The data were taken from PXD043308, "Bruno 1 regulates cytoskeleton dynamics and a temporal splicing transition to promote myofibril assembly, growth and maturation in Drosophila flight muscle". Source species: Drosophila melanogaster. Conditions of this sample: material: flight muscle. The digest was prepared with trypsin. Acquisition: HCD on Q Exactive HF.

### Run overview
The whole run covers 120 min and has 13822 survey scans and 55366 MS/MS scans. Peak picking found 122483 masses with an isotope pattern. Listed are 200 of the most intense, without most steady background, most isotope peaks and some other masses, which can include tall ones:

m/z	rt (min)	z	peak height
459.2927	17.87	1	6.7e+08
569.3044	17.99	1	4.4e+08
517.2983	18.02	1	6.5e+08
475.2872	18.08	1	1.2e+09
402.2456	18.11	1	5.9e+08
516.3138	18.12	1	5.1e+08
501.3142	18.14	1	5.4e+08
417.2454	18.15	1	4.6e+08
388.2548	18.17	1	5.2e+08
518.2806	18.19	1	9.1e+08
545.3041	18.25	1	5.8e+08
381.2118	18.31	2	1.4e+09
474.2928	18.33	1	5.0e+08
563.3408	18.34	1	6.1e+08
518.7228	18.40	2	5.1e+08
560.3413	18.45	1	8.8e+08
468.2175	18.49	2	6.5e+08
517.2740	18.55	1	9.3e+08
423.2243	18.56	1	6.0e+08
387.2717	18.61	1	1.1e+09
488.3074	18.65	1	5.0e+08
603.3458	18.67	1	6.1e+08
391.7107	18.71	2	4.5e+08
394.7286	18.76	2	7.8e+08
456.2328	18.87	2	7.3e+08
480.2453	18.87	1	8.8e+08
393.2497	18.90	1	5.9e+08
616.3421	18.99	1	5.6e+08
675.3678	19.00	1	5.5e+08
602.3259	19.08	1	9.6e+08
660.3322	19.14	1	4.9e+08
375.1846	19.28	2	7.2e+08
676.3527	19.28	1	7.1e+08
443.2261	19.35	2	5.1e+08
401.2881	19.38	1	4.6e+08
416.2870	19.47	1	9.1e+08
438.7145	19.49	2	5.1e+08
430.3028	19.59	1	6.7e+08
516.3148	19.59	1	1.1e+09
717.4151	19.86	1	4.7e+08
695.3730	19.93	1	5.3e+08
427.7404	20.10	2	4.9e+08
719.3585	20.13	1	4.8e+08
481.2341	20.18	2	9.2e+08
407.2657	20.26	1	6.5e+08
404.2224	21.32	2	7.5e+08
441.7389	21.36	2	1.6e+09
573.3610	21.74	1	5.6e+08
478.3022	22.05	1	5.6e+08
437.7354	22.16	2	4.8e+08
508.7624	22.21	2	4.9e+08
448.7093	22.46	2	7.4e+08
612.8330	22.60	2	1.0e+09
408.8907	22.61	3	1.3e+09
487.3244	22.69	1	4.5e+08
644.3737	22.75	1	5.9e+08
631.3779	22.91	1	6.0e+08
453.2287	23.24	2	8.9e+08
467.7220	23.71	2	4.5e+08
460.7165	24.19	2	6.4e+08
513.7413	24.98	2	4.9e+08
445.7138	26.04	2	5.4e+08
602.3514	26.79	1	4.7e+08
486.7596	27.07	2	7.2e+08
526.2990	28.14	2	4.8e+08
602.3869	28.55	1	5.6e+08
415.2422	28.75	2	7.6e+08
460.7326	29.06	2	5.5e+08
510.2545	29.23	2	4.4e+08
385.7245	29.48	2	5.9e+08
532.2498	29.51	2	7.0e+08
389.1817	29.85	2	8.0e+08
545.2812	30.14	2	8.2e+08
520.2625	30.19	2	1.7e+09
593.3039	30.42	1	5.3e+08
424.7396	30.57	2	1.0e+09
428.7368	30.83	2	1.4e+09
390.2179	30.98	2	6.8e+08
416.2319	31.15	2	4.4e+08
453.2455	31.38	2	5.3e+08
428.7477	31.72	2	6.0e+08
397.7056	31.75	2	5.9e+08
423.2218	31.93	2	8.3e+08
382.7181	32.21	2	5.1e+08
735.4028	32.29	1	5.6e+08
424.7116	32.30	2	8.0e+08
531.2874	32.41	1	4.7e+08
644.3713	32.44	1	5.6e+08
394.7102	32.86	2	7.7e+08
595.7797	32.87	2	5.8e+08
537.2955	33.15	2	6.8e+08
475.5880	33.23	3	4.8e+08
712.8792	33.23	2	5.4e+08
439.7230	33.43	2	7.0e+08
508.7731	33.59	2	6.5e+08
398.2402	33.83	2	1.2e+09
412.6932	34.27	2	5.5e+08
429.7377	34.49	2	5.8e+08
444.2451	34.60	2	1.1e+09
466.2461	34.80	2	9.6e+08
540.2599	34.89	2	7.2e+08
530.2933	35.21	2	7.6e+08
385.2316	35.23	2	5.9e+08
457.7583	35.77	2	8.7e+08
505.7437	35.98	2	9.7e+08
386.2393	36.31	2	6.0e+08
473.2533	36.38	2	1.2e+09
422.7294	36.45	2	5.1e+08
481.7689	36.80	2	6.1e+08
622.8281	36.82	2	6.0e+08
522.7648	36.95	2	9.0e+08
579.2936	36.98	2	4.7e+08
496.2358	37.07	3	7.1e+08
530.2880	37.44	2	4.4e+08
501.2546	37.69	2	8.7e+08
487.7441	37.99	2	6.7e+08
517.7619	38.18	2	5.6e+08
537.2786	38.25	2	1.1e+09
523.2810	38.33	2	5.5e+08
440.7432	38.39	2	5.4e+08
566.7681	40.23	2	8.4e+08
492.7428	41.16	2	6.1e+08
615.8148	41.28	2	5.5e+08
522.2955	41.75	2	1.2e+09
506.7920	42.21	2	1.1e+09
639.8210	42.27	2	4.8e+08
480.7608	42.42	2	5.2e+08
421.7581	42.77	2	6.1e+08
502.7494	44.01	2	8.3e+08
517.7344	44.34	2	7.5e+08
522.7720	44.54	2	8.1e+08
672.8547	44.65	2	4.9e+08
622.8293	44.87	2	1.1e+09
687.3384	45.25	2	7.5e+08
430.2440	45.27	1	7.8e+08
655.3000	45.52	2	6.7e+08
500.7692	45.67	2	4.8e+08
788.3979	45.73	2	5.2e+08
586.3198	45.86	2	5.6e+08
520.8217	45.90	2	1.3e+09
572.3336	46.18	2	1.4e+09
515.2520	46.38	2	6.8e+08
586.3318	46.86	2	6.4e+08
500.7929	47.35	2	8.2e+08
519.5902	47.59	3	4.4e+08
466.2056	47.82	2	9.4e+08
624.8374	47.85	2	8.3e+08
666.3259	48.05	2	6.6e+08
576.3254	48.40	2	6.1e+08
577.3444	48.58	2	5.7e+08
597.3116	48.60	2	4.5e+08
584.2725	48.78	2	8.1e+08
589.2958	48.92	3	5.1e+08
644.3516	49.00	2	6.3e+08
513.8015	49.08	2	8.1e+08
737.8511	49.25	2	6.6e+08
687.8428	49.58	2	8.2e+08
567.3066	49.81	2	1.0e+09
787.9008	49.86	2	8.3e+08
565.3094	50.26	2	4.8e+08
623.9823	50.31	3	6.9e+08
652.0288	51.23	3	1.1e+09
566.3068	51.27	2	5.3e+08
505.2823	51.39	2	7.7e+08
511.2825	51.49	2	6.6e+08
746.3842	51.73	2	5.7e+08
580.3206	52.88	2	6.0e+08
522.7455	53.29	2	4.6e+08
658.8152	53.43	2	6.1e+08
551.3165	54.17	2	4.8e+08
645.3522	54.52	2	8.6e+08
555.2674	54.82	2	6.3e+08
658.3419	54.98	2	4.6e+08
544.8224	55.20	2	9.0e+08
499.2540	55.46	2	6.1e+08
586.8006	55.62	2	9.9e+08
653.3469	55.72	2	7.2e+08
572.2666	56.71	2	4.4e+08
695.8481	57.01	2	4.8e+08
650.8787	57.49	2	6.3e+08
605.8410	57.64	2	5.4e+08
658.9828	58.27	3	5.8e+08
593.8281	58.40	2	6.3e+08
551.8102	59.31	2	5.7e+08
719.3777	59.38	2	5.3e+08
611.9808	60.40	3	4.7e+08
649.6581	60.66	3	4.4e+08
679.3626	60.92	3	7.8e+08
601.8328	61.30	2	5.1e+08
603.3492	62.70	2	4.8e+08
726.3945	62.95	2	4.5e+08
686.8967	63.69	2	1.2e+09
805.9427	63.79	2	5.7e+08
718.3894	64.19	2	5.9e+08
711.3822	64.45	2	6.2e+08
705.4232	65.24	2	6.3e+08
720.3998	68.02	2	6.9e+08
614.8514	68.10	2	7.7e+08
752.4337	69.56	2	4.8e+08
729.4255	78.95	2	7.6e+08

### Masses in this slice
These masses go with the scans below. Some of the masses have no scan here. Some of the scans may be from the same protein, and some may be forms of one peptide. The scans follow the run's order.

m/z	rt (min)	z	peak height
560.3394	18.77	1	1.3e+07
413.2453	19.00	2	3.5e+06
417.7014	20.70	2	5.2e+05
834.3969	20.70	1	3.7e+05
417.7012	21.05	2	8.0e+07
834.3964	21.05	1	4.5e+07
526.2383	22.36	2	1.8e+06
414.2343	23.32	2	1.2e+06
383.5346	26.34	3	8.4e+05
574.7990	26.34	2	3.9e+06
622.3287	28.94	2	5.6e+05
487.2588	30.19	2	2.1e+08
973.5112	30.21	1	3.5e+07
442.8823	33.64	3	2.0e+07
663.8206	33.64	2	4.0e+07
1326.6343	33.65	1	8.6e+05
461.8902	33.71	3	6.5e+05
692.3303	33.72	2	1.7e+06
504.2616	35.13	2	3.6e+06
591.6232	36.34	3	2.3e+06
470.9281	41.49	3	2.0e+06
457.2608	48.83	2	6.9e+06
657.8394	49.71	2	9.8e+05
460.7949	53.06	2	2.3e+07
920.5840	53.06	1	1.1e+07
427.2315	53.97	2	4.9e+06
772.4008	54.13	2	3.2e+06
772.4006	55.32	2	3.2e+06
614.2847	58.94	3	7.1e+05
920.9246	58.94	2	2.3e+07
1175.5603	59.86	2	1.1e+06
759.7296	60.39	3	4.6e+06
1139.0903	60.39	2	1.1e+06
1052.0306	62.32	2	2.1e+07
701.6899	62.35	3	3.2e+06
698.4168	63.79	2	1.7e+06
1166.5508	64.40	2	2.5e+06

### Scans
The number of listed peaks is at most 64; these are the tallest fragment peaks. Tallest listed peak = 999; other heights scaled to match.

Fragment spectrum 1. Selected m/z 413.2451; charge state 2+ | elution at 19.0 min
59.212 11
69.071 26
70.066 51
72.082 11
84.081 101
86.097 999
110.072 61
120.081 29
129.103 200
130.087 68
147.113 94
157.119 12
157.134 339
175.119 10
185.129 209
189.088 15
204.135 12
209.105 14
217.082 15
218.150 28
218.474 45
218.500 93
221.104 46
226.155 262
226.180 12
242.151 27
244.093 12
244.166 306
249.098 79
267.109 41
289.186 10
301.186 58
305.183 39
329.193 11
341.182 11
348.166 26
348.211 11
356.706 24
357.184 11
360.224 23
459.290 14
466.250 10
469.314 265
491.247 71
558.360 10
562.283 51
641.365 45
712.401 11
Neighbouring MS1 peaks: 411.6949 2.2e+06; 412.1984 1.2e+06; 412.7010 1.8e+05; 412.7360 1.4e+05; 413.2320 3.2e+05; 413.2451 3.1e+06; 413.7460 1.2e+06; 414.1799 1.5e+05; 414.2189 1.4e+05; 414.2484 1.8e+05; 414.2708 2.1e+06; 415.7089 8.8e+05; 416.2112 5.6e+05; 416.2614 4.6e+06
Shortlist:
1. IAGDPKPK, 0.99
Protein: Stretchin-Mlck, isoform R (Strn-Mlck, A1ZA73)
Assignments: 147.113: y1 | 244.166: y2 | 469.314: y4 | 641.365: y6 | 712.401: y7 | 356.706: y7^2+ | 185.129: b2 | 242.151: b3 | 129.103: y1-H2O | 130.087: y1-NH3 | 226.155: y2-H2O | 157.134: a2 | 244.093: int AGD | 341.182: int DPK | 70.066: imm. P | 84.081: imm. K-NH3 | 86.097: imm. L/I

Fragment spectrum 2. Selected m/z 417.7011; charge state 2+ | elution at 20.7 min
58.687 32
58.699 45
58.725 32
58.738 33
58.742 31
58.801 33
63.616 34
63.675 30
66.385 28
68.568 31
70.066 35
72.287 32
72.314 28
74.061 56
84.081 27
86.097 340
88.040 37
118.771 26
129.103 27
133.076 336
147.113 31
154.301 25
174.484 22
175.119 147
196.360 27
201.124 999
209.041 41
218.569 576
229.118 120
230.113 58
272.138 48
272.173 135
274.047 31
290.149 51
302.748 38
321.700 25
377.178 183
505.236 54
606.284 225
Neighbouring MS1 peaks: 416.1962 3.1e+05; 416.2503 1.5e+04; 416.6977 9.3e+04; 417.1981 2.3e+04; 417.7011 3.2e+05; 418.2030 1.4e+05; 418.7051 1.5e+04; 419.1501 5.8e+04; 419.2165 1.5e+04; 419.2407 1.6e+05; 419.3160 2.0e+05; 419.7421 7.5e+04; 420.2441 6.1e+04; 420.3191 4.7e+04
Shortlist:
1. DITQSDR, 0.98
Protein: Stretchin-Mlck, isoform R (Strn-Mlck, A1ZA73)
Assignments: 175.119: y1 | 290.149: y2 | 377.178: y3 | 505.236: y4 | 606.284: y5 | 229.118: b2 | 272.138: y2-H2O | 88.040: a1 | 201.124: a2 | 230.113: int TQ | 74.061: imm. T | 86.097: imm. L/I

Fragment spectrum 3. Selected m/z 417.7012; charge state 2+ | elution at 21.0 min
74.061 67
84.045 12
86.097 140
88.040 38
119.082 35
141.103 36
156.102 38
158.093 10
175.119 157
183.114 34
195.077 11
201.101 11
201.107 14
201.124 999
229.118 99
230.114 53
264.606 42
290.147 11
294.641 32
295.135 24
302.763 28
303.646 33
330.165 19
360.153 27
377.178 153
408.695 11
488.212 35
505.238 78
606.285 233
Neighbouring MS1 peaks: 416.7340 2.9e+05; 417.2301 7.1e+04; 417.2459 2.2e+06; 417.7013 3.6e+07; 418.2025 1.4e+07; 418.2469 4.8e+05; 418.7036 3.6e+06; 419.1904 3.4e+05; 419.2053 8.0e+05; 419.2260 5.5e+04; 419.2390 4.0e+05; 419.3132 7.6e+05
The same precursor as scan 2 and at about the same time. The peaks in common include scan 2's b2, y1, y2, y3, y4 and y5.
Shortlist:
1. DITQSDR, 0.99
Protein: Stretchin-Mlck, isoform R (Strn-Mlck, A1ZA73)
Assignments: 175.119: y1 | 290.147: y2 | 377.178: y3 | 505.238: y4 | 606.285: y5 | 303.646: y5^2+ | 229.118: b2 | 330.165: b3 | 158.093: y1-NH3 | 360.153: y3-NH3 | 488.212: y4-NH3 | 294.641: y5-H2O^2+ | 295.135: y5-NH3^2+ | 88.040: a1 | 201.124: a2 | 408.695: p-H2O^2+ | 230.114: int TQ | 74.061: imm. T | 84.045: imm. Q-NH3 | 86.097: imm. L/I

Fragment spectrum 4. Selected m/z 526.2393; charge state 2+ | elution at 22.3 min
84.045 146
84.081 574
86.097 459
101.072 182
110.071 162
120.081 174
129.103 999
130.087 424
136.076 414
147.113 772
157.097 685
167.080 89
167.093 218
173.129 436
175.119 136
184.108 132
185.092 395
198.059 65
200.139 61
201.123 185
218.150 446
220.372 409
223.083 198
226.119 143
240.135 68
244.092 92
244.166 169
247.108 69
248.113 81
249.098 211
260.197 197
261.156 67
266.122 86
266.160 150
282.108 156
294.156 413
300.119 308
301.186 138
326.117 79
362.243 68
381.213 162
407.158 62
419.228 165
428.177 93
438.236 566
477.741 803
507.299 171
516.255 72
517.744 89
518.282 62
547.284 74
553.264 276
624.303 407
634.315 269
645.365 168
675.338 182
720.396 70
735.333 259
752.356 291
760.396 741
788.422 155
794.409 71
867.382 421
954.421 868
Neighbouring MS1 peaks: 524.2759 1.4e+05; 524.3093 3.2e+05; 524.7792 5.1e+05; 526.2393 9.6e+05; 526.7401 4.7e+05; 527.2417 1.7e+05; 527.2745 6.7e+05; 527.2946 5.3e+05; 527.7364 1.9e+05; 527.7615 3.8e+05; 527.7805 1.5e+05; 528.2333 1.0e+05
Shortlist:
1. PSDQADGYAK, 0.99
Protein: Stretchin-Mlck, isoform R (Strn-Mlck, A1ZA73)
Assignments: 147.113: y1 | 218.150: y2 | 381.213: y3 | 438.236: y4 | 553.264: y5 | 624.303: y6 | 752.356: y7 | 867.382: y8 | 954.421: y9 | 185.092: b2 | 300.119: b3 | 428.177: b4 | 129.103: y1-H2O | 130.087: y1-NH3 | 200.139: y2-H2O | 201.123: y2-NH3 | 735.333: y7-NH3 | 167.080: b2-H2O | 282.108: b3-H2O | 157.097: a2 | 244.092: int DQ | 407.158: int ADGY | 84.045: imm. Q-NH3 | 84.081: imm. K-NH3 | 101.072: imm. Q | 136.076: imm. Y

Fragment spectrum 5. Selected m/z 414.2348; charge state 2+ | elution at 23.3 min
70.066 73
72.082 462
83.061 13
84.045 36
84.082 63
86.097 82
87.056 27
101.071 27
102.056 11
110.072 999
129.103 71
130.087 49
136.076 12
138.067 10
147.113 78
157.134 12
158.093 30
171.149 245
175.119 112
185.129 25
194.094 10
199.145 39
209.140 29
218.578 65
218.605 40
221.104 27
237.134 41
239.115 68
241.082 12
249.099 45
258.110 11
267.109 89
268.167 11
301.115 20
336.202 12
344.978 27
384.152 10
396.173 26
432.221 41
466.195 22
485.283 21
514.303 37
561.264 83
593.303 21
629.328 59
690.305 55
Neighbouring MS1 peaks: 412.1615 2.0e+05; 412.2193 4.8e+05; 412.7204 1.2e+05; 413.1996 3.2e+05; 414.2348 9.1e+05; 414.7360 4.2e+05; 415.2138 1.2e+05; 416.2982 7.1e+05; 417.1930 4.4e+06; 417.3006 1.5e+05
Shortlist:
1. VVDGPNVK, 0.90
Protein: Stretchin-Mlck, isoform R (Strn-Mlck, A1ZA73)
Assignments: 147.113: y1 | 514.303: y5 | 629.328: y6 | 199.145: b2 | 129.103: y1-H2O | 130.087: y1-NH3 | 171.149: a2 | 384.152: int DGPN | 70.066: imm. P | 72.082: imm. V | 84.082: imm. K-NH3 | 87.056: imm. N

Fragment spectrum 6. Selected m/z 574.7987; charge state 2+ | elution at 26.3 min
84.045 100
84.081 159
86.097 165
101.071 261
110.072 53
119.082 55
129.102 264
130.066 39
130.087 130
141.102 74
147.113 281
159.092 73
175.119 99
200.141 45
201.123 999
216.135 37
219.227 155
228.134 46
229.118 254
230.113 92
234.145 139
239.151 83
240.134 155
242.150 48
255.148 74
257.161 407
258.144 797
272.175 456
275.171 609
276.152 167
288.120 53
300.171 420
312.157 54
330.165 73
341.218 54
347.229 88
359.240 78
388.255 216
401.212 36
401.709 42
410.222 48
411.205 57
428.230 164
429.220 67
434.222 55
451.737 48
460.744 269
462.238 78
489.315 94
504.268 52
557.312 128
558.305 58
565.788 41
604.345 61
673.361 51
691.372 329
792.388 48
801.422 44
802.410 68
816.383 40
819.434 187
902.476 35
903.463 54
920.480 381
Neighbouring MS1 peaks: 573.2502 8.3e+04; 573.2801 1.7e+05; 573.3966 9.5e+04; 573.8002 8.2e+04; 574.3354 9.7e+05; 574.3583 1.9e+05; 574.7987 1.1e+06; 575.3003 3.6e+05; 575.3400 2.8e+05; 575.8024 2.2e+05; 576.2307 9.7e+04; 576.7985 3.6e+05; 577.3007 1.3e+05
Against scan 3, the neutral mass is about 314.20 Da heavier. Shared peaks include that scan's b2 and b3. Shifted by that mass: that scan's y1 to 489.315 (y4 here), y2 to 604.345 (y5 here), y3 to 691.372 (y6 here), y4 to 819.434 (y7 here), y5 to 920.480 (y8 here).
Shortlist:
1. DITQSDRVSK, 0.99
Protein: Stretchin-Mlck, isoform R (Strn-Mlck, A1ZA73)
Assignments: 147.113: y1 | 234.145: y2 | 489.315: y4 | 604.345: y5 | 691.372: y6 | 819.434: y7 | 410.222: y7^2+ | 920.480: y8 | 460.744: y8^2+ | 229.118: b2 | 330.165: b3 | 816.383: b7 | 129.102: y1-H2O | 130.087: y1-NH3 | 216.135: y2-H2O | 673.361: y6-H2O | 801.422: y7-H2O | 802.410: y7-NH3 | 401.212: y7-H2O^2+ | 401.709: y7-NH3^2+ | 902.476: y8-H2O | 451.737: y8-H2O^2+ | 312.157: b3-H2O | 201.123: a2 | 230.113: int TQ | 84.045: imm. Q-NH3 | 84.081: imm. K-NH3 | 86.097: imm. L/I | 101.071: imm. Q

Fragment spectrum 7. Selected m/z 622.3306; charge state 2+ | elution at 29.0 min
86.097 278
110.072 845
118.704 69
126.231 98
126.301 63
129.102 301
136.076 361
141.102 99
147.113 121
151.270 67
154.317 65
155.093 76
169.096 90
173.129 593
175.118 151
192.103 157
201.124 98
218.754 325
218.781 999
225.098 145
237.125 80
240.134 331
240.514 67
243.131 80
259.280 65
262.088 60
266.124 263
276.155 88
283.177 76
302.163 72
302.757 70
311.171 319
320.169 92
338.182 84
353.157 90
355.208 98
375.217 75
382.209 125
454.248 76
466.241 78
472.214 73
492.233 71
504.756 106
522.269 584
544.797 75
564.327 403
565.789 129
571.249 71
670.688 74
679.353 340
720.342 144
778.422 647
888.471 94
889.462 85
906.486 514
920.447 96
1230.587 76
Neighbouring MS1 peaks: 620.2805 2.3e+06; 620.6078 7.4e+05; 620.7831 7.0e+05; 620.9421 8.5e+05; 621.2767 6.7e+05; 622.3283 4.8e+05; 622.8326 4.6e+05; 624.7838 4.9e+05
Shortlist:
1. ISHQVDFK[Carbamidomethyl]GR, 0.70
Protein: Stretchin-Mlck, isoform R (Strn-Mlck, A1ZA73), if the peptide is right
Assignments: 175.118: y1 | 564.327: y4 | 679.353: y5 | 778.422: y6 | 906.486: y7 | 522.269: y8^2+ | 565.789: y9^2+ | 201.124: b2 | 338.182: b3 | 466.241: b4 | 888.471: y7-H2O | 889.462: y7-NH3 | 320.169: b3-H2O | 173.129: a2 | 225.098: int SH | 266.124: int HQ | 353.157: int SHQ | 86.097: imm. L/I | 110.072: imm. H

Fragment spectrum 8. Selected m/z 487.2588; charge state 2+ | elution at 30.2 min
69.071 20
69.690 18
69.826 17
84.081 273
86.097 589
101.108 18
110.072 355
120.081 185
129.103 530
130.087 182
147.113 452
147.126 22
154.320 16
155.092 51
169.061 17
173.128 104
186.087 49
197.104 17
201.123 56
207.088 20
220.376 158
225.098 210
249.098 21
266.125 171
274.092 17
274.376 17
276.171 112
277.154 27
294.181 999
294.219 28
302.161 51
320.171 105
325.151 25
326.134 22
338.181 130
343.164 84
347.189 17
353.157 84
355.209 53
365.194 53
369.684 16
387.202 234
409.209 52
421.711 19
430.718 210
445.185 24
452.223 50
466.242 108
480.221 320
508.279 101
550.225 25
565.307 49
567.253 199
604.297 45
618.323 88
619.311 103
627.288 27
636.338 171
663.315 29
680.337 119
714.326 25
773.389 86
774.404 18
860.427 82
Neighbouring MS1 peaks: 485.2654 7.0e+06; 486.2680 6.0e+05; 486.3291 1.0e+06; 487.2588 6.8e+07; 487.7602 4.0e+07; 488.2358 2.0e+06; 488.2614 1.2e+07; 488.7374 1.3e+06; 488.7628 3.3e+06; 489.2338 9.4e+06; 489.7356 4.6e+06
Shortlist:
1. ISHQVDFK, 0.99
Protein: Stretchin-Mlck, isoform R (Strn-Mlck, A1ZA73)
Assignments: 147.113: y1 | 294.181: y2 | 409.209: y3 | 508.279: y4 | 636.338: y5 | 773.389: y6 | 387.202: y6^2+ | 860.427: y7 | 430.718: y7^2+ | 201.123: b2 | 338.181: b3 | 466.242: b4 | 565.307: b5 | 680.337: b6 | 129.103: y1-H2O | 130.087: y1-NH3 | 276.171: y2-H2O | 277.154: y2-NH3 | 618.323: y5-H2O | 619.311: y5-NH3 | 421.711: y7-H2O^2+ | 320.171: b3-H2O | 663.315: b6-NH3 | 173.128: a2 | 197.104: int SH-CO | 207.088: int SH-H2O | 225.098: int SH | 266.125: int HQ | 343.164: int QVD | 353.157: int SHQ | 365.194: int HQV | 452.223: int SHQV | 480.221: int HQVD | 84.081: imm. K-NH3 | 86.097: imm. L/I | 101.108: imm. K | 110.072: imm. H | 120.081: imm. F

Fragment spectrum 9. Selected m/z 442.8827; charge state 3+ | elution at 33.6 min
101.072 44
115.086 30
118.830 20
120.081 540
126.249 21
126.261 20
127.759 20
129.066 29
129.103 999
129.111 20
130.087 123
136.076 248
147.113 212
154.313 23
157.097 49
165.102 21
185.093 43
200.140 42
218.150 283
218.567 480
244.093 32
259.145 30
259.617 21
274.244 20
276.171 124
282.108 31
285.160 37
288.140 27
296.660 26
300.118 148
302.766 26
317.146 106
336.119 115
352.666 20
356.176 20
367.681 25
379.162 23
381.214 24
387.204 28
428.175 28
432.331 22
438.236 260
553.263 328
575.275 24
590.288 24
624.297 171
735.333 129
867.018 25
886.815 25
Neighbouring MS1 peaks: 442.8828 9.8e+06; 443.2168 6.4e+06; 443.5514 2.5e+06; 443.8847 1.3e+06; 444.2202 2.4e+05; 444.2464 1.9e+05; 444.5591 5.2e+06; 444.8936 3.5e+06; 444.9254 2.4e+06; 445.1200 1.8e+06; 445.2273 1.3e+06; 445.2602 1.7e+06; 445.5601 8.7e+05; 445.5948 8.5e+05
Compared with scan 4, the neutral mass is about 275.16 Da heavier. Shared peaks include that scan's y1, y2, y3, y4, y5 and y6.
Shortlist:
1. FKPSDQADGYAK, 0.99
Protein: Stretchin-Mlck, isoform R (Strn-Mlck, A1ZA73)
Assignments: 147.113: y1 | 218.150: y2 | 381.214: y3 | 438.236: y4 | 553.263: y5 | 624.297: y6 | 590.288: y11^2+ | 276.171: b2 | 129.103: y1-H2O | 130.087: y1-NH3 | 200.140: y2-H2O | 735.333: y7-NH3 | 367.681: y7-H2O^2+ | 259.145: b2-NH3 | 157.097: int PS-CO | 185.093: int PS | 244.093: int DQ | 282.108: int PSD-H2O | 300.118: int PSD | 336.119: int DGY | 428.175: int PSDQ | 101.072: imm. Q | 120.081: imm. F | 136.076: imm. Y

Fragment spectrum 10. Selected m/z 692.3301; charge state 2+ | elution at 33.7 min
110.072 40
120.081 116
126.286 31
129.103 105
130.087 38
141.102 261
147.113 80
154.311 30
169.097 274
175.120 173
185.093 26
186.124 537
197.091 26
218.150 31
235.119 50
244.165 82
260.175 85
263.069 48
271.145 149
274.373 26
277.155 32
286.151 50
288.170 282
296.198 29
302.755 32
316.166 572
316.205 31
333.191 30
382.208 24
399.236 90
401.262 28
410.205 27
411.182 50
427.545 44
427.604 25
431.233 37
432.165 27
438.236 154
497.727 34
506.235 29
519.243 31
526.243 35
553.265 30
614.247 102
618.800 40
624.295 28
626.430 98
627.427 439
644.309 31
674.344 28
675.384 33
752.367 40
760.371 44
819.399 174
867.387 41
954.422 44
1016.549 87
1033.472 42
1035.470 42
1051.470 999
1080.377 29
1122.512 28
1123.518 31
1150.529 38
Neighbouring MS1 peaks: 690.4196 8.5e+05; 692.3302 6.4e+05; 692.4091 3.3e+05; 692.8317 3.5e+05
Against scan 9, this peptide measures about 57.02 Da heavier. Shared peaks include scan 9's y1, y2, y4, y5 and y6. Shifted by that mass, divided by the ion's charge: scan 9's b2 to 333.191, y11^2+ to 618.800.
Shortlist:
1. FK[Carbamidomethyl]PSDQADGYAK, 0.90
Protein: Stretchin-Mlck, isoform R (Strn-Mlck, A1ZA73)
Assignments: 147.113: y1 | 218.150: y2 | 438.236: y4 | 553.265: y5 | 624.295: y6 | 752.367: y7 | 867.387: y8 | 954.422: y9 | 1051.470: y10 | 526.243: y10^2+ | 618.800: y11^2+ | 333.191: b2 | 760.371: b6 | 129.103: y1-H2O | 130.087: y1-NH3 | 1033.472: y10-H2O | 316.166: b2-NH3 | 614.247: int PSDQAD | 120.081: imm. F

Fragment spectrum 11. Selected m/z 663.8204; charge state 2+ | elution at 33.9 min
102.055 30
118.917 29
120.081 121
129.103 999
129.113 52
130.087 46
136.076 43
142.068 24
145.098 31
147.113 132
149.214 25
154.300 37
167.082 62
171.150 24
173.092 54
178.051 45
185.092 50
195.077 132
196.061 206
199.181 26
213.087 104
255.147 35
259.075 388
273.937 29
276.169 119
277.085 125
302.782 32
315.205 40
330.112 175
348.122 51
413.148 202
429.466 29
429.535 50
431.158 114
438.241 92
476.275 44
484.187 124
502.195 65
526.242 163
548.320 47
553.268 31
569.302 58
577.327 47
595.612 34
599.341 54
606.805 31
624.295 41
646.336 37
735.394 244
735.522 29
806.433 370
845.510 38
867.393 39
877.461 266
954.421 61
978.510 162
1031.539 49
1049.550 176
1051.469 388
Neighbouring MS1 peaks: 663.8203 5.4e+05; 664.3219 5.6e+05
Same neutral mass as scan 9, at another charge and at about the same time. Recurring here: that scan's b2, y1, y4, y5 and y6.
Shortlist:
1. FKPSDQADGYAK, 0.99
Protein: Stretchin-Mlck, isoform R (Strn-Mlck, A1ZA73)
Assignments: 147.113: y1 | 438.241: y4 | 553.268: y5 | 624.295: y6 | 867.393: y8 | 954.421: y9 | 1051.469: y10 | 526.242: y10^2+ | 276.169: b2 | 129.103: y1-H2O | 130.087: y1-NH3 | 120.081: imm. F | 136.076: imm. Y

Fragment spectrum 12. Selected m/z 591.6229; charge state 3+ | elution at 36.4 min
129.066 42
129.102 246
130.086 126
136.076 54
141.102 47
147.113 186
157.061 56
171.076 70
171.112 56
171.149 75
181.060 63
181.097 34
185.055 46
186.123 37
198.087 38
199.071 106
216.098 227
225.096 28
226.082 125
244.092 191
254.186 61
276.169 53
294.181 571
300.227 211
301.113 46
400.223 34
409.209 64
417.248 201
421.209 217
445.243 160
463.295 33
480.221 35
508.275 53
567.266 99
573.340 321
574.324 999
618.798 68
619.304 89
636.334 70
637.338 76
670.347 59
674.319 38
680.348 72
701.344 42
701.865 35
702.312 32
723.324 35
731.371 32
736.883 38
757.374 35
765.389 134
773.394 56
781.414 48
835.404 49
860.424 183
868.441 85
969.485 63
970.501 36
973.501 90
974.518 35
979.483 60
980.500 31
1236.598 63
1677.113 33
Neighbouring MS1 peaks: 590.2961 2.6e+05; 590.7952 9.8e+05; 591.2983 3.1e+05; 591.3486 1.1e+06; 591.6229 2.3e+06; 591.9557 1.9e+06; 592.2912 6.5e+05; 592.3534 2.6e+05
Against scan 8, this peptide measures about 799.34 Da heavier. Recurring here: scan 8's y1, y2, y3, y4, y5, y6 and y7.
Shortlist:
1. NEGAENK[Carbamidomethyl]ISHQVDFK, 0.65
2. NEGAE[Carbamidomethyl]NKISHQVDFK, 0.10
Too few site-determining ions to place the modification firmly.
Protein: Stretchin-Mlck, isoform R (Strn-Mlck, A1ZA73), if the peptide is right
Assignments (first sequence): 147.113: y1 | 294.181: y2 | 409.209: y3 | 508.275: y4 | 636.334: y5 | 773.394: y6 | 860.424: y7 | 973.501: y8 | 736.883: y12^2+ | 765.389: y13^2+ | 244.092: b2 | 301.113: b3 | 129.102: y1-H2O | 130.086: y1-NH3 | 276.169: y2-H2O | 619.304: y5-NH3 | 226.082: b2-H2O | 674.319: b12-NH3^2+ | 216.098: a2 | 480.221: int HQVD

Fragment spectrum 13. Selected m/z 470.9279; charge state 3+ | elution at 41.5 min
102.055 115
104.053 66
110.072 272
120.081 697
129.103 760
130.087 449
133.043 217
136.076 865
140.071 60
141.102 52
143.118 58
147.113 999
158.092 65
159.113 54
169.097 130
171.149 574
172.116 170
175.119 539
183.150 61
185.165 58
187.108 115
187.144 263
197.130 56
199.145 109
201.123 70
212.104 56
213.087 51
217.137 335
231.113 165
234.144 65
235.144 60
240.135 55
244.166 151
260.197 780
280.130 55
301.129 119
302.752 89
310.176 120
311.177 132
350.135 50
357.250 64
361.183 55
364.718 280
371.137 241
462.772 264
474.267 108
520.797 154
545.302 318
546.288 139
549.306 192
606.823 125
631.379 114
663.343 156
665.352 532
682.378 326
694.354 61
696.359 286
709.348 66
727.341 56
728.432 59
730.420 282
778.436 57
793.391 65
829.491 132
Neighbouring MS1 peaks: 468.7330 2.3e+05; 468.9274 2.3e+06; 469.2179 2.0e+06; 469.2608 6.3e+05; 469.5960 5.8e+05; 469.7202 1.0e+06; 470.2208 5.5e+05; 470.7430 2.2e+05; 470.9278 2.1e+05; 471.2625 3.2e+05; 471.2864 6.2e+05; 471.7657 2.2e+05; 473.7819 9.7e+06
Shortlist:
1. VVDGPNVK[Carbamidomethyl]ALADR, 0.90
Protein: Stretchin-Mlck, isoform R (Strn-Mlck, A1ZA73)
Assignments: 175.119: y1 | 361.183: y3 | 474.267: y4 | 545.302: y5 | 730.420: y6 | 829.491: y7 | 520.797: y9^2+ | 549.306: y10^2+ | 606.823: y11^2+ | 199.145: b2 | 158.092: y1-NH3 | 663.343: b7-H2O | 171.149: a2

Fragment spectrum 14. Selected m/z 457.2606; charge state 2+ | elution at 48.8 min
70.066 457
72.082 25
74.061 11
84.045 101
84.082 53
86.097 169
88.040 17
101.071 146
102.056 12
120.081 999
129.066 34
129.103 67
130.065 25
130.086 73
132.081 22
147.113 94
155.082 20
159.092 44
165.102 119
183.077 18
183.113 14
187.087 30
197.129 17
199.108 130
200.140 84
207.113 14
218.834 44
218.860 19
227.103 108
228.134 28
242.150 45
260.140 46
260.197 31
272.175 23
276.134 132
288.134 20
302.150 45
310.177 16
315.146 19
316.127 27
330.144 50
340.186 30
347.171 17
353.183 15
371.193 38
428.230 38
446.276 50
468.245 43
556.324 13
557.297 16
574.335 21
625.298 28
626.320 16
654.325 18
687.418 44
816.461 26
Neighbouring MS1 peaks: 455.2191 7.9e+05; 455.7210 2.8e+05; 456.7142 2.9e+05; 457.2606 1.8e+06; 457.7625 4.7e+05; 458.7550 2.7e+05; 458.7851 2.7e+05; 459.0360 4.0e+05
Shortlist:
1. PEIQWIK, 0.99
Protein: Stretchin-Mlck, isoform R (Strn-Mlck, A1ZA73)
Assignments: 147.113: y1 | 260.197: y2 | 446.276: y3 | 574.335: y4 | 687.418: y5 | 816.461: y6 | 227.103: b2 | 340.186: b3 | 468.245: b4 | 654.325: b5 | 129.103: y1-H2O | 130.086: y1-NH3 | 556.324: y4-H2O | 199.108: a2 | 353.183: int EIQ-H2O | 371.193: int EIQ | 428.230: int IQW | 70.066: imm. P | 84.045: imm. E-H2O | 84.082: imm. K-NH3 | 86.097: imm. L/I | 101.071: imm. Q | 102.056: imm. E | 159.092: imm. W

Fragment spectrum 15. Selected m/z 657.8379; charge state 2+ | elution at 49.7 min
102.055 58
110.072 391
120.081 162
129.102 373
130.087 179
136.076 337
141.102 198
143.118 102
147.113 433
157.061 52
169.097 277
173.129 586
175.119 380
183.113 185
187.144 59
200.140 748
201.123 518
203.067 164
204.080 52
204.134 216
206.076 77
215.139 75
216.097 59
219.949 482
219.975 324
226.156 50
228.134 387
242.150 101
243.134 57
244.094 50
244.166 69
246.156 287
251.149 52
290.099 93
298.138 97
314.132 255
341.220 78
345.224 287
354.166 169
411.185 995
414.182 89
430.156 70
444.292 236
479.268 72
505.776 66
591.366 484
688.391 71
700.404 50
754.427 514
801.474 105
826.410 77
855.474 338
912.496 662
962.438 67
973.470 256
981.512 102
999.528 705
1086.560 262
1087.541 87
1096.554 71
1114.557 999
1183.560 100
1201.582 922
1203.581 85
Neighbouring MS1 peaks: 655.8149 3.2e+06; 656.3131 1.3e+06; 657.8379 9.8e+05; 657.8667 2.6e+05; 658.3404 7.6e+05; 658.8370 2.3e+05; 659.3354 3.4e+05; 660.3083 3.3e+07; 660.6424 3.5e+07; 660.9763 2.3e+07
Shortlist:
1. ISDSGTYFVVAR, 0.99
Protein: Stretchin-Mlck, isoform R (Strn-Mlck, A1ZA73)
Assignments: 175.119: y1 | 246.156: y2 | 345.224: y3 | 444.292: y4 | 591.366: y5 | 754.427: y6 | 855.474: y7 | 912.496: y8 | 999.528: y9 | 1114.557: y10 | 1201.582: y11 | 201.123: b2 | 981.512: y9-H2O | 1096.554: y10-H2O | 1183.560: y11-H2O | 183.113: b2-H2O | 298.138: b3-H2O | 173.129: a2 | 203.067: int SD | 290.099: int SDS | 120.081: imm. F | 136.076: imm. Y

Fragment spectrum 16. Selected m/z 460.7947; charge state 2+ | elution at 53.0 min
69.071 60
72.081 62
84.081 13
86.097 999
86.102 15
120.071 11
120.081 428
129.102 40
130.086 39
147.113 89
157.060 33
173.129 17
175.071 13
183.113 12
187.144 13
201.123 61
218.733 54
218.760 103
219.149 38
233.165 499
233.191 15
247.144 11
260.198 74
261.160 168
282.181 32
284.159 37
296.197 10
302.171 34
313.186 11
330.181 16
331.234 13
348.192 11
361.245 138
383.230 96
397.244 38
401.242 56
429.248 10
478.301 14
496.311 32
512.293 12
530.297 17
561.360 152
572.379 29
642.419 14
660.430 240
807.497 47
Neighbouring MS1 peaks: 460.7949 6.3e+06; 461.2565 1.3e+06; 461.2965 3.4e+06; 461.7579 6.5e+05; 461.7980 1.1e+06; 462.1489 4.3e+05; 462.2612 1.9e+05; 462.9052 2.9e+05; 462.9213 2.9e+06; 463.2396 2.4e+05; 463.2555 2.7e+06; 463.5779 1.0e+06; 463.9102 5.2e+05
Shortlist:
1. IFVTVTIK, 0.99
Protein: Stretchin-Mlck, isoform R (Strn-Mlck, A1ZA73)
Assignments: 147.113: y1 | 260.198: y2 | 361.245: y3 | 561.360: y5 | 660.430: y6 | 807.497: y7 | 261.160: b2 | 129.102: y1-H2O | 130.086: y1-NH3 | 642.419: y6-H2O | 233.165: a2 | 173.129: int VT-CO | 183.113: int VT-H2O | 201.123: int VT | 219.149: int FV-CO | 247.144: int FV | 284.159: int TVT-H2O | 302.171: int TVT | 330.181: int FVT-H2O | 348.192: int FVT | 401.242: int VTVT | 72.081: imm. V | 84.081: imm. K-NH3 | 86.097: imm. L/I | 120.081: imm. F

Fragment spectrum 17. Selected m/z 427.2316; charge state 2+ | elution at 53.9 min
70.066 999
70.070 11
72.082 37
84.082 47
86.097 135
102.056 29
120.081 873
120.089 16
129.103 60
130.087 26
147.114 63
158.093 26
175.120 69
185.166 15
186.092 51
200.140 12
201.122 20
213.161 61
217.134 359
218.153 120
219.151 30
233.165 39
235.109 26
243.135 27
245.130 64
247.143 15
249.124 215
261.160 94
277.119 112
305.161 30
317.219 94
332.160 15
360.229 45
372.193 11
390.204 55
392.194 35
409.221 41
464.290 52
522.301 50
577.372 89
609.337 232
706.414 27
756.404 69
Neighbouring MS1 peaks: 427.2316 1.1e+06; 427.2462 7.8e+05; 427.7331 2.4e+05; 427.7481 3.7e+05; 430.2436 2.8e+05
Shortlist:
1. PFSLSFR, 0.98
Protein: Stretchin-Mlck, isoform R (Strn-Mlck, A1ZA73)
Assignments: 175.120: y1 | 409.221: y3 | 522.301: y4 | 609.337: y5 | 756.404: y6 | 245.130: b2 | 332.160: b3 | 158.093: y1-NH3 | 305.161: y2-NH3 | 392.194: y3-NH3 | 217.134: a2 | 201.122: int SL | 235.109: int FS | 70.066: imm. P | 86.097: imm. L/I | 120.081: imm. F

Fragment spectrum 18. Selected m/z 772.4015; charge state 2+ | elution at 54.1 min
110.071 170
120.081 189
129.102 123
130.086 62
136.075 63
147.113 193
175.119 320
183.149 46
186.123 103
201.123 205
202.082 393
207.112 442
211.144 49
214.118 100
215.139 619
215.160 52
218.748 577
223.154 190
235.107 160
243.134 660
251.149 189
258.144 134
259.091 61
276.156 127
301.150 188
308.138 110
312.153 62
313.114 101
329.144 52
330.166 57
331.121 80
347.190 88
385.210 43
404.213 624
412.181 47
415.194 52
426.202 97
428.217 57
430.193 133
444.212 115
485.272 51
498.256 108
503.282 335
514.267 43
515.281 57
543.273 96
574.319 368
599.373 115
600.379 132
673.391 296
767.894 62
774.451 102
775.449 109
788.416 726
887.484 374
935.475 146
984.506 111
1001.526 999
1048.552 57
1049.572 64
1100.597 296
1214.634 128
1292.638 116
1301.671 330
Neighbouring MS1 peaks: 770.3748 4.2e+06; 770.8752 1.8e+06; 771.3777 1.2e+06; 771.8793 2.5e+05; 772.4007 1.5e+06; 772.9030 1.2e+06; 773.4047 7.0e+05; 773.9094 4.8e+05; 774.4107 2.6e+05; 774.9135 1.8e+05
Shortlist:
1. IESNVNVDVAVGAEK, 0.99
Protein: Stretchin-Mlck, isoform R (Strn-Mlck, A1ZA73)
Assignments: 147.113: y1 | 276.156: y2 | 347.190: y3 | 404.213: y4 | 503.282: y5 | 574.319: y6 | 673.391: y7 | 788.416: y8 | 887.484: y9 | 1001.526: y10 | 1100.597: y11 | 1214.634: y12 | 1301.671: y13 | 243.134: b2 | 330.166: b3 | 444.212: b4 | 543.273: b5 | 129.102: y1-H2O | 130.086: y1-NH3 | 258.144: y2-H2O | 485.272: y5-H2O | 984.506: y10-NH3 | 312.153: b3-H2O | 426.202: b4-H2O | 215.139: a2 | 515.281: a5 | 186.123: int NV-CO | 202.082: int SN | 214.118: int NV | 301.150: int SNV | 329.144: int NVD | 385.210: int VDVA | 415.194: int SNVN | 428.217: int VNVD | 430.193: int ESNV

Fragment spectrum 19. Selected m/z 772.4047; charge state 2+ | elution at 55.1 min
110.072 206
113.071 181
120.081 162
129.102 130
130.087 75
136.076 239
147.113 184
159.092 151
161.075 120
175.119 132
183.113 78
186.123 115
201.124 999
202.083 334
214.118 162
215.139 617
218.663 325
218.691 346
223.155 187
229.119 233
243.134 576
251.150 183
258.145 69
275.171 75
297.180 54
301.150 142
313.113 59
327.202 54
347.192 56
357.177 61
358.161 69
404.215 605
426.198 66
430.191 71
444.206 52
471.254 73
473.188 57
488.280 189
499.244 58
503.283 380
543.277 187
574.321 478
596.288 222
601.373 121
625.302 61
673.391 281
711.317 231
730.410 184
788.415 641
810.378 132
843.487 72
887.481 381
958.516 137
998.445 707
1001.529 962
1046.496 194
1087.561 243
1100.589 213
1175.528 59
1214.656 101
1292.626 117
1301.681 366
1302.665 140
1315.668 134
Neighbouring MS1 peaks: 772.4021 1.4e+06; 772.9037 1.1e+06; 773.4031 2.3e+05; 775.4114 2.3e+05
The same precursor as scan 18. The peaks in common include that scan's y6, y7, y8, y9, y10, y11, y12 and y13.
Shortlist:
1. IESNVNVDVAVGAEK, 0.99
Protein: Stretchin-Mlck, isoform R (Strn-Mlck, A1ZA73)
Assignments: 147.113: y1 | 347.192: y3 | 404.215: y4 | 503.283: y5 | 574.321: y6 | 673.391: y7 | 788.415: y8 | 887.481: y9 | 1001.529: y10 | 1100.589: y11 | 1214.656: y12 | 1301.681: y13 | 243.134: b2 | 444.206: b4 | 543.277: b5 | 129.102: y1-H2O | 130.087: y1-NH3 | 258.145: y2-H2O | 426.198: b4-H2O | 215.139: a2 | 186.123: int NV-CO | 202.083: int SN | 214.118: int NV | 301.150: int SNV | 327.202: int VAVG | 357.177: int VGAE | 430.191: int ESNV

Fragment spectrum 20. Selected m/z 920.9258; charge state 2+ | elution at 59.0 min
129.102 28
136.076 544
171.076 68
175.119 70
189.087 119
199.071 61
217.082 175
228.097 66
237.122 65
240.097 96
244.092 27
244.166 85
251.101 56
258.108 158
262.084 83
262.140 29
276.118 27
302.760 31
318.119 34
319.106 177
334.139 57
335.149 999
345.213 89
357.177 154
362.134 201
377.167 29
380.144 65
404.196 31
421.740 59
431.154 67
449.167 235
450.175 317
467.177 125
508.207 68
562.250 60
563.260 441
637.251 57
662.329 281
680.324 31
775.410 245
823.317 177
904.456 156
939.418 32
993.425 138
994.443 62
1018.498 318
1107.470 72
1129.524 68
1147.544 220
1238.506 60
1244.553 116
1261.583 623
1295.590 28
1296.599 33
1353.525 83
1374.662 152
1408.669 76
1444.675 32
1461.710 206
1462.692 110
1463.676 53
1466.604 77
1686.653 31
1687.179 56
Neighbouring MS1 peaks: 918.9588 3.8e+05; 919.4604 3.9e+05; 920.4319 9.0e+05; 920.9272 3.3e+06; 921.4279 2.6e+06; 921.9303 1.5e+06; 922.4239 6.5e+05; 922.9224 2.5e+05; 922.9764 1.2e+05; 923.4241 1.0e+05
Shortlist:
1. DTYSLNENELVLDC[Carbamidomethyl]R, 0.99
Protein: Stretchin-Mlck, isoform R (Strn-Mlck, A1ZA73)
Assignments: 175.119: y1 | 335.149: y2 | 450.175: y3 | 563.260: y4 | 662.329: y5 | 775.410: y6 | 904.456: y7 | 1018.498: y8 | 1147.544: y9 | 1261.583: y10 | 1374.662: y11 | 1461.710: y12 | 217.082: b2 | 380.144: b3 | 467.177: b4 | 1129.524: y9-H2O | 1244.553: y10-NH3 | 1444.675: y12-NH3 | 199.071: b2-H2O | 362.134: b3-H2O | 449.167: b4-H2O | 562.250: b5-H2O | 189.087: a2 | 244.092: int NE | 251.101: int YS | 357.177: int LNE | 136.076: imm. Y

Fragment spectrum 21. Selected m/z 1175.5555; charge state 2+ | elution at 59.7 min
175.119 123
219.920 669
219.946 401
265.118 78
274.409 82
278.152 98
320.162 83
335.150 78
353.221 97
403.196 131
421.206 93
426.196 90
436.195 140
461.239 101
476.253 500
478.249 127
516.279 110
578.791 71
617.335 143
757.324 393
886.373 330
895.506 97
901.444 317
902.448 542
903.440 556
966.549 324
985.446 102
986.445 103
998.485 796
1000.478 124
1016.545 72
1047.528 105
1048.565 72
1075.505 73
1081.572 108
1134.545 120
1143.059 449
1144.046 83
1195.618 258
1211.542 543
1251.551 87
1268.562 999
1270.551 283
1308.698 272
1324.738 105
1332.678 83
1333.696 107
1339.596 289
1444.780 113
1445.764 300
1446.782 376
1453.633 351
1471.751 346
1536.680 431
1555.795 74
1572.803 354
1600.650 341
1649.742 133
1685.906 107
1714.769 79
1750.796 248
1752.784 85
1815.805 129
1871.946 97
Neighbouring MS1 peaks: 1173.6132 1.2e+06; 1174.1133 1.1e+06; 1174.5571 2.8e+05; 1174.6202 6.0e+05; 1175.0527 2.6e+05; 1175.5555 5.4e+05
Shortlist:
1. GVYTLTIM[Oxidation]NAGPEVEGTYTC[Carbamidomethyl]R with an M+2 precursor, 0.99
Protein: Stretchin-Mlck, isoform R (Strn-Mlck, A1ZA73)
Assignments: 175.119: y1 | 335.150: y2 | 436.195: y3 | 757.324: y6 | 886.373: y7 | 985.446: y8 | 1211.542: y10 | 1268.562: y11 | 1339.596: y12 | 1453.633: y13 | 1600.650: y14 | 320.162: b3 | 421.206: b4 | 1251.551: y11-NH3 | 1536.680: y14-CH4SO | 1750.796: y16-CH4SO | 403.196: b4-H2O | 516.279: b5-H2O | 617.335: b6-H2O | 1016.545: b10-CH4SO | 986.445: y8 M+1

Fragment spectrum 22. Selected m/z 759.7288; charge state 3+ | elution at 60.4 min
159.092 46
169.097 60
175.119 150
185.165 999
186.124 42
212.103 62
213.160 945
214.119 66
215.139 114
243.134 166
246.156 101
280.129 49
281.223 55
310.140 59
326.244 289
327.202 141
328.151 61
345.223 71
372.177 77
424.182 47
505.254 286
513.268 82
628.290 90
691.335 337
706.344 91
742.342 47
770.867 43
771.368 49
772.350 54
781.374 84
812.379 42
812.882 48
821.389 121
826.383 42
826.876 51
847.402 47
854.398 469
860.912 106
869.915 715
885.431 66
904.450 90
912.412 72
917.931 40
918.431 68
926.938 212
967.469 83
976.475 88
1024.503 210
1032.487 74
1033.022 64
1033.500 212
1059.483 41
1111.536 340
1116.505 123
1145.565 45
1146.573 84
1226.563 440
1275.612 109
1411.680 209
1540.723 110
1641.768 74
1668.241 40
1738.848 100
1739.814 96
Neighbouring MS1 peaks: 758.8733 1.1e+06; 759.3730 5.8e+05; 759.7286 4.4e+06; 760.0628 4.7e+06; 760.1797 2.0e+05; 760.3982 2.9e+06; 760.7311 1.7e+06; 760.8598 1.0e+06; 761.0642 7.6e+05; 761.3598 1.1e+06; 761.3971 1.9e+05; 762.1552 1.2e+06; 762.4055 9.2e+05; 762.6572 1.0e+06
Shortlist:
1. LVIVNPTEK[Carbamidomethyl]DSGIYWC[Carbamidomethyl]VAR, 0.90
Protein: Stretchin-Mlck, isoform R (Strn-Mlck, A1ZA73)
Assignments: 175.119: y1 | 246.156: y2 | 345.223: y3 | 505.254: y4 | 691.335: y5 | 854.398: y6 | 1024.503: y8 | 1111.536: y9 | 1226.563: y10 | 1411.680: y11 | 706.344: y11^2+ | 1540.723: y12 | 770.867: y12^2+ | 1641.768: y13 | 821.389: y13^2+ | 869.915: y14^2+ | 926.938: y15^2+ | 976.475: y16^2+ | 1033.022: y17^2+ | 213.160: b2 | 326.244: b3 | 812.379: y13-H2O^2+ | 812.882: y13-NH3^2+ | 860.912: y14-H2O^2+ | 917.931: y15-H2O^2+ | 918.431: y15-NH3^2+ | 185.165: a2 | 186.124: int VN-CO | 212.103: int NP | 214.119: int VN | 310.140: int PTE-H2O | 327.202: int IVN | 328.151: int PTE | 513.268: int PTEK[Carbamidomethyl] | 628.290: int PTEK[Carbamidomethyl]D | 159.092: imm. W | 771.368: y12^2+ M+1

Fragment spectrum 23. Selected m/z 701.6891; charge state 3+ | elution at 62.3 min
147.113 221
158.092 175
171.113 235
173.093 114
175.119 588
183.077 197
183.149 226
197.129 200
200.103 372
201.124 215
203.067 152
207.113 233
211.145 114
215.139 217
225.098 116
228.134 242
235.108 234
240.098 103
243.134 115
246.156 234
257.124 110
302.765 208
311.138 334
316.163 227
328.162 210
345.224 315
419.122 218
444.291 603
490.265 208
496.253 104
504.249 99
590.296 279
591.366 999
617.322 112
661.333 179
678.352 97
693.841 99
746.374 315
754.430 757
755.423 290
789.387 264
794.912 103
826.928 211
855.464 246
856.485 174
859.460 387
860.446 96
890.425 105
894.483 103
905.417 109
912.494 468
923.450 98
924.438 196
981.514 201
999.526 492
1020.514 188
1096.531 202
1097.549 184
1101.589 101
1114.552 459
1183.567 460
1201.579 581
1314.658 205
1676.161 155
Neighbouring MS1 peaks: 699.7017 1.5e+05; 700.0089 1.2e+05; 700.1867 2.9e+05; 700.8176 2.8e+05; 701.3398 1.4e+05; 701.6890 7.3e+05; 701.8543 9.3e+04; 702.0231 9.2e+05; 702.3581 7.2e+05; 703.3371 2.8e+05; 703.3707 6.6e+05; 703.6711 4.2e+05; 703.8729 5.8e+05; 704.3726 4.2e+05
Relative to scan 15, the neutral mass is about 788.38 Da heavier. Recurring here: scan 15's y4, y5, y6, y7, y8, y9, y10 and y11.
Shortlist:
1. FSVQQAQISDSGTYFVVAR, 0.99
Protein: Stretchin-Mlck, isoform R (Strn-Mlck, A1ZA73)
Assignments: 175.119: y1 | 246.156: y2 | 345.224: y3 | 444.291: y4 | 591.366: y5 | 754.430: y6 | 855.464: y7 | 912.494: y8 | 999.526: y9 | 1114.552: y10 | 1201.579: y11 | 1314.658: y12 | 235.108: b2 | 590.296: b5 | 661.333: b6 | 789.387: b7 | 158.092: y1-NH3 | 894.483: y8-H2O | 981.514: y9-H2O | 1096.531: y10-H2O | 1183.567: y11-H2O | 316.163: b3-H2O | 207.113: a2 | 171.113: int VA | 200.103: int QA | 201.124: int IS | 203.067: int SD | 228.134: int VQ | 257.124: int QQ | 311.138: int YF | 328.162: int QQA

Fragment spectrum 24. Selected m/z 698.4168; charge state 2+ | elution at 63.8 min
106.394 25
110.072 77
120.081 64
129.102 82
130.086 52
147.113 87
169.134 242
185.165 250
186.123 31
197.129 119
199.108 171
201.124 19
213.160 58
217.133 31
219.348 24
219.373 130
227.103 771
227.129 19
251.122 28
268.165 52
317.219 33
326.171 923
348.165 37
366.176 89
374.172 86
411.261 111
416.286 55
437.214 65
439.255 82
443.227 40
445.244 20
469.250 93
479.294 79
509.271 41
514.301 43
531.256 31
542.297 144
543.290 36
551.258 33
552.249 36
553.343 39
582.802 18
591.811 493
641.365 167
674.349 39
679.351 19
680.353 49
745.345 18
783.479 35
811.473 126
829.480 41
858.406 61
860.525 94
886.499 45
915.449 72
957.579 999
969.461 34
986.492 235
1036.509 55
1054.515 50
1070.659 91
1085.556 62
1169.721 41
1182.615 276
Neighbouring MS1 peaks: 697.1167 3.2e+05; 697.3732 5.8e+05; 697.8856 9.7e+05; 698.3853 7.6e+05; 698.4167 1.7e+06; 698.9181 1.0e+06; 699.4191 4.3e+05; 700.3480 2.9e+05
Shortlist:
1. PEVIPPTFVVGIK, 0.99
Protein: Stretchin-Mlck, isoform R (Strn-Mlck, A1ZA73)
Assignments: 147.113: y1 | 317.219: y3 | 416.286: y4 | 860.525: y8 | 957.579: y9 | 479.294: y9^2+ | 1070.659: y10 | 1169.721: y11 | 227.103: b2 | 326.171: b3 | 439.255: b4 | 129.102: y1-H2O | 130.086: y1-NH3 | 199.108: a2 | 411.261: a4 | 185.165: int VI-CO | 213.160: int VI | 443.227: int PPTF | 445.244: int PTFV | 542.297: int PPTFV | 641.365: int PPTFVV | 120.081: imm. F

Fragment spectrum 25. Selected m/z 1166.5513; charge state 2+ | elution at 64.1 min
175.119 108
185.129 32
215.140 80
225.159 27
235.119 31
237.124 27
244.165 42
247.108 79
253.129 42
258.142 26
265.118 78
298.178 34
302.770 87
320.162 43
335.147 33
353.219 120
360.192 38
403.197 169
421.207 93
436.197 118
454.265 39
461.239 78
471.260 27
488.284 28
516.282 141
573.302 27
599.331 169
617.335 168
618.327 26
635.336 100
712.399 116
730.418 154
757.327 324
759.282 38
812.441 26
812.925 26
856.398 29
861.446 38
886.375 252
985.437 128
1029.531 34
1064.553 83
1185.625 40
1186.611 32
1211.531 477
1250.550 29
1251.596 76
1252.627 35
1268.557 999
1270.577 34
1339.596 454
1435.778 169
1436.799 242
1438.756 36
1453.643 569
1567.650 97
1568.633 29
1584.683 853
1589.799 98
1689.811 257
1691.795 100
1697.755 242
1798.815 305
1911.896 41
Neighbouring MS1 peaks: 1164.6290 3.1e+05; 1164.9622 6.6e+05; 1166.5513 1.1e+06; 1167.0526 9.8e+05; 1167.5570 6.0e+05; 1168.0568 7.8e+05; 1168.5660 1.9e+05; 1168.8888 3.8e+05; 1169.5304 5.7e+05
Shortlist:
1. GVYTLTIMNAGPEVEGTYTC[Carbamidomethyl]R, 0.99
Protein: Stretchin-Mlck, isoform R (Strn-Mlck, A1ZA73)
Assignments: 175.119: y1 | 335.147: y2 | 436.197: y3 | 757.327: y6 | 886.375: y7 | 985.437: y8 | 1211.531: y10 | 1268.557: y11 | 1339.596: y12 | 1453.643: y13 | 1584.683: y14 | 1697.755: y15 | 1798.815: y16 | 1911.896: y17 | 320.162: b3 | 421.207: b4 | 635.336: b6 | 1064.553: b10 | 1250.550: y11-H2O | 1567.650: y14-NH3 | 403.197: b4-H2O | 516.282: b5-H2O | 617.335: b6-H2O | 730.418: b7-H2O | 861.446: b8-H2O | 215.140: int TL | 237.124: int YT-CO | 247.108: int YT-H2O | 265.118: int YT

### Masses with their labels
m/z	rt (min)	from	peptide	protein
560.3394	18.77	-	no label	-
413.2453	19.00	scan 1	IAGDPKPK	Strn-Mlck
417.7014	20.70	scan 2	DITQSDR	Strn-Mlck
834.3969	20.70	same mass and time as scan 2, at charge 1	DITQSDR	Strn-Mlck
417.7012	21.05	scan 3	DITQSDR	Strn-Mlck
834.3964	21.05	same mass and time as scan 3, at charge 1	DITQSDR	Strn-Mlck
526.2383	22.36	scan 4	PSDQADGYAK	Strn-Mlck
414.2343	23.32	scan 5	VVDGPNVK	Strn-Mlck
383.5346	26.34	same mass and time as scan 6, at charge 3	DITQSDRVSK	Strn-Mlck
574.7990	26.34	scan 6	DITQSDRVSK	Strn-Mlck
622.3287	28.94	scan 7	ISHQVDFK[Carbamidomethyl]GR (uncertain)	Strn-Mlck, if the peptide is right
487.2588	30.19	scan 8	ISHQVDFK	Strn-Mlck
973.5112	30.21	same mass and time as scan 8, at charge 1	ISHQVDFK	Strn-Mlck
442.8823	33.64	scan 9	FKPSDQADGYAK	Strn-Mlck
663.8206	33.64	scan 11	FKPSDQADGYAK	Strn-Mlck
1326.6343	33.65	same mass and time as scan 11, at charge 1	FKPSDQADGYAK	Strn-Mlck
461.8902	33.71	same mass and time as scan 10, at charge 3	FK[Carbamidomethyl]PSDQADGYAK	Strn-Mlck
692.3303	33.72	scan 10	FK[Carbamidomethyl]PSDQADGYAK	Strn-Mlck
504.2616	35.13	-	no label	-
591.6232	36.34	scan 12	NEGAENK[Carbamidomethyl]ISHQVDFK (uncertain)	Strn-Mlck, if the peptide is right
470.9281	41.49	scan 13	VVDGPNVK[Carbamidomethyl]ALADR	Strn-Mlck
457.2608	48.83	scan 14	PEIQWIK	Strn-Mlck
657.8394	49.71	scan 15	ISDSGTYFVVAR	Strn-Mlck
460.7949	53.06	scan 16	IFVTVTIK	Strn-Mlck
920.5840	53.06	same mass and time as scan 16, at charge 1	IFVTVTIK	Strn-Mlck
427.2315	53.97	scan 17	PFSLSFR	Strn-Mlck
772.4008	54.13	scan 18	IESNVNVDVAVGAEK	Strn-Mlck
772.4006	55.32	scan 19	IESNVNVDVAVGAEK	Strn-Mlck
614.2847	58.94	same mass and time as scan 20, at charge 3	DTYSLNENELVLDC[Carbamidomethyl]R	Strn-Mlck
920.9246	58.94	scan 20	DTYSLNENELVLDC[Carbamidomethyl]R	Strn-Mlck
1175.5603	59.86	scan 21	GVYTLTIM[Oxidation]NAGPEVEGTYTC[Carbamidomethyl]R with an M+2 precursor	Strn-Mlck
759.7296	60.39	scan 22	LVIVNPTEK[Carbamidomethyl]DSGIYWC[Carbamidomethyl]VAR	Strn-Mlck
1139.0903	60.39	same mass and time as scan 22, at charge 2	LVIVNPTEK[Carbamidomethyl]DSGIYWC[Carbamidomethyl]VAR	Strn-Mlck
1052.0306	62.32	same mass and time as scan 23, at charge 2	FSVQQAQISDSGTYFVVAR	Strn-Mlck
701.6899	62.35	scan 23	FSVQQAQISDSGTYFVVAR	Strn-Mlck
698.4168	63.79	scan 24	PEVIPPTFVVGIK	Strn-Mlck
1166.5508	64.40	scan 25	GVYTLTIMNAGPEVEGTYTC[Carbamidomethyl]R	Strn-Mlck

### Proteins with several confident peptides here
- Scans 1, 2, 3, 4, 5, 6, 8, 9, 10, 11, 13, 14, 15, 16, 17, 18, 19, 20, 21, 22, 23, 24 and 25: 18 peptides of Stretchin-Mlck, isoform R (Strn-Mlck, A1ZA73). These scans cover residues 1603-1630, 1637-1643, 1654-1684, 1692-1699, 1760-1793, 1801-1815, 1837-1851, 1860-1869, 1878-1896 and 1904-1911 of its 1918 residues. Scans 7 and 12 may belong here too.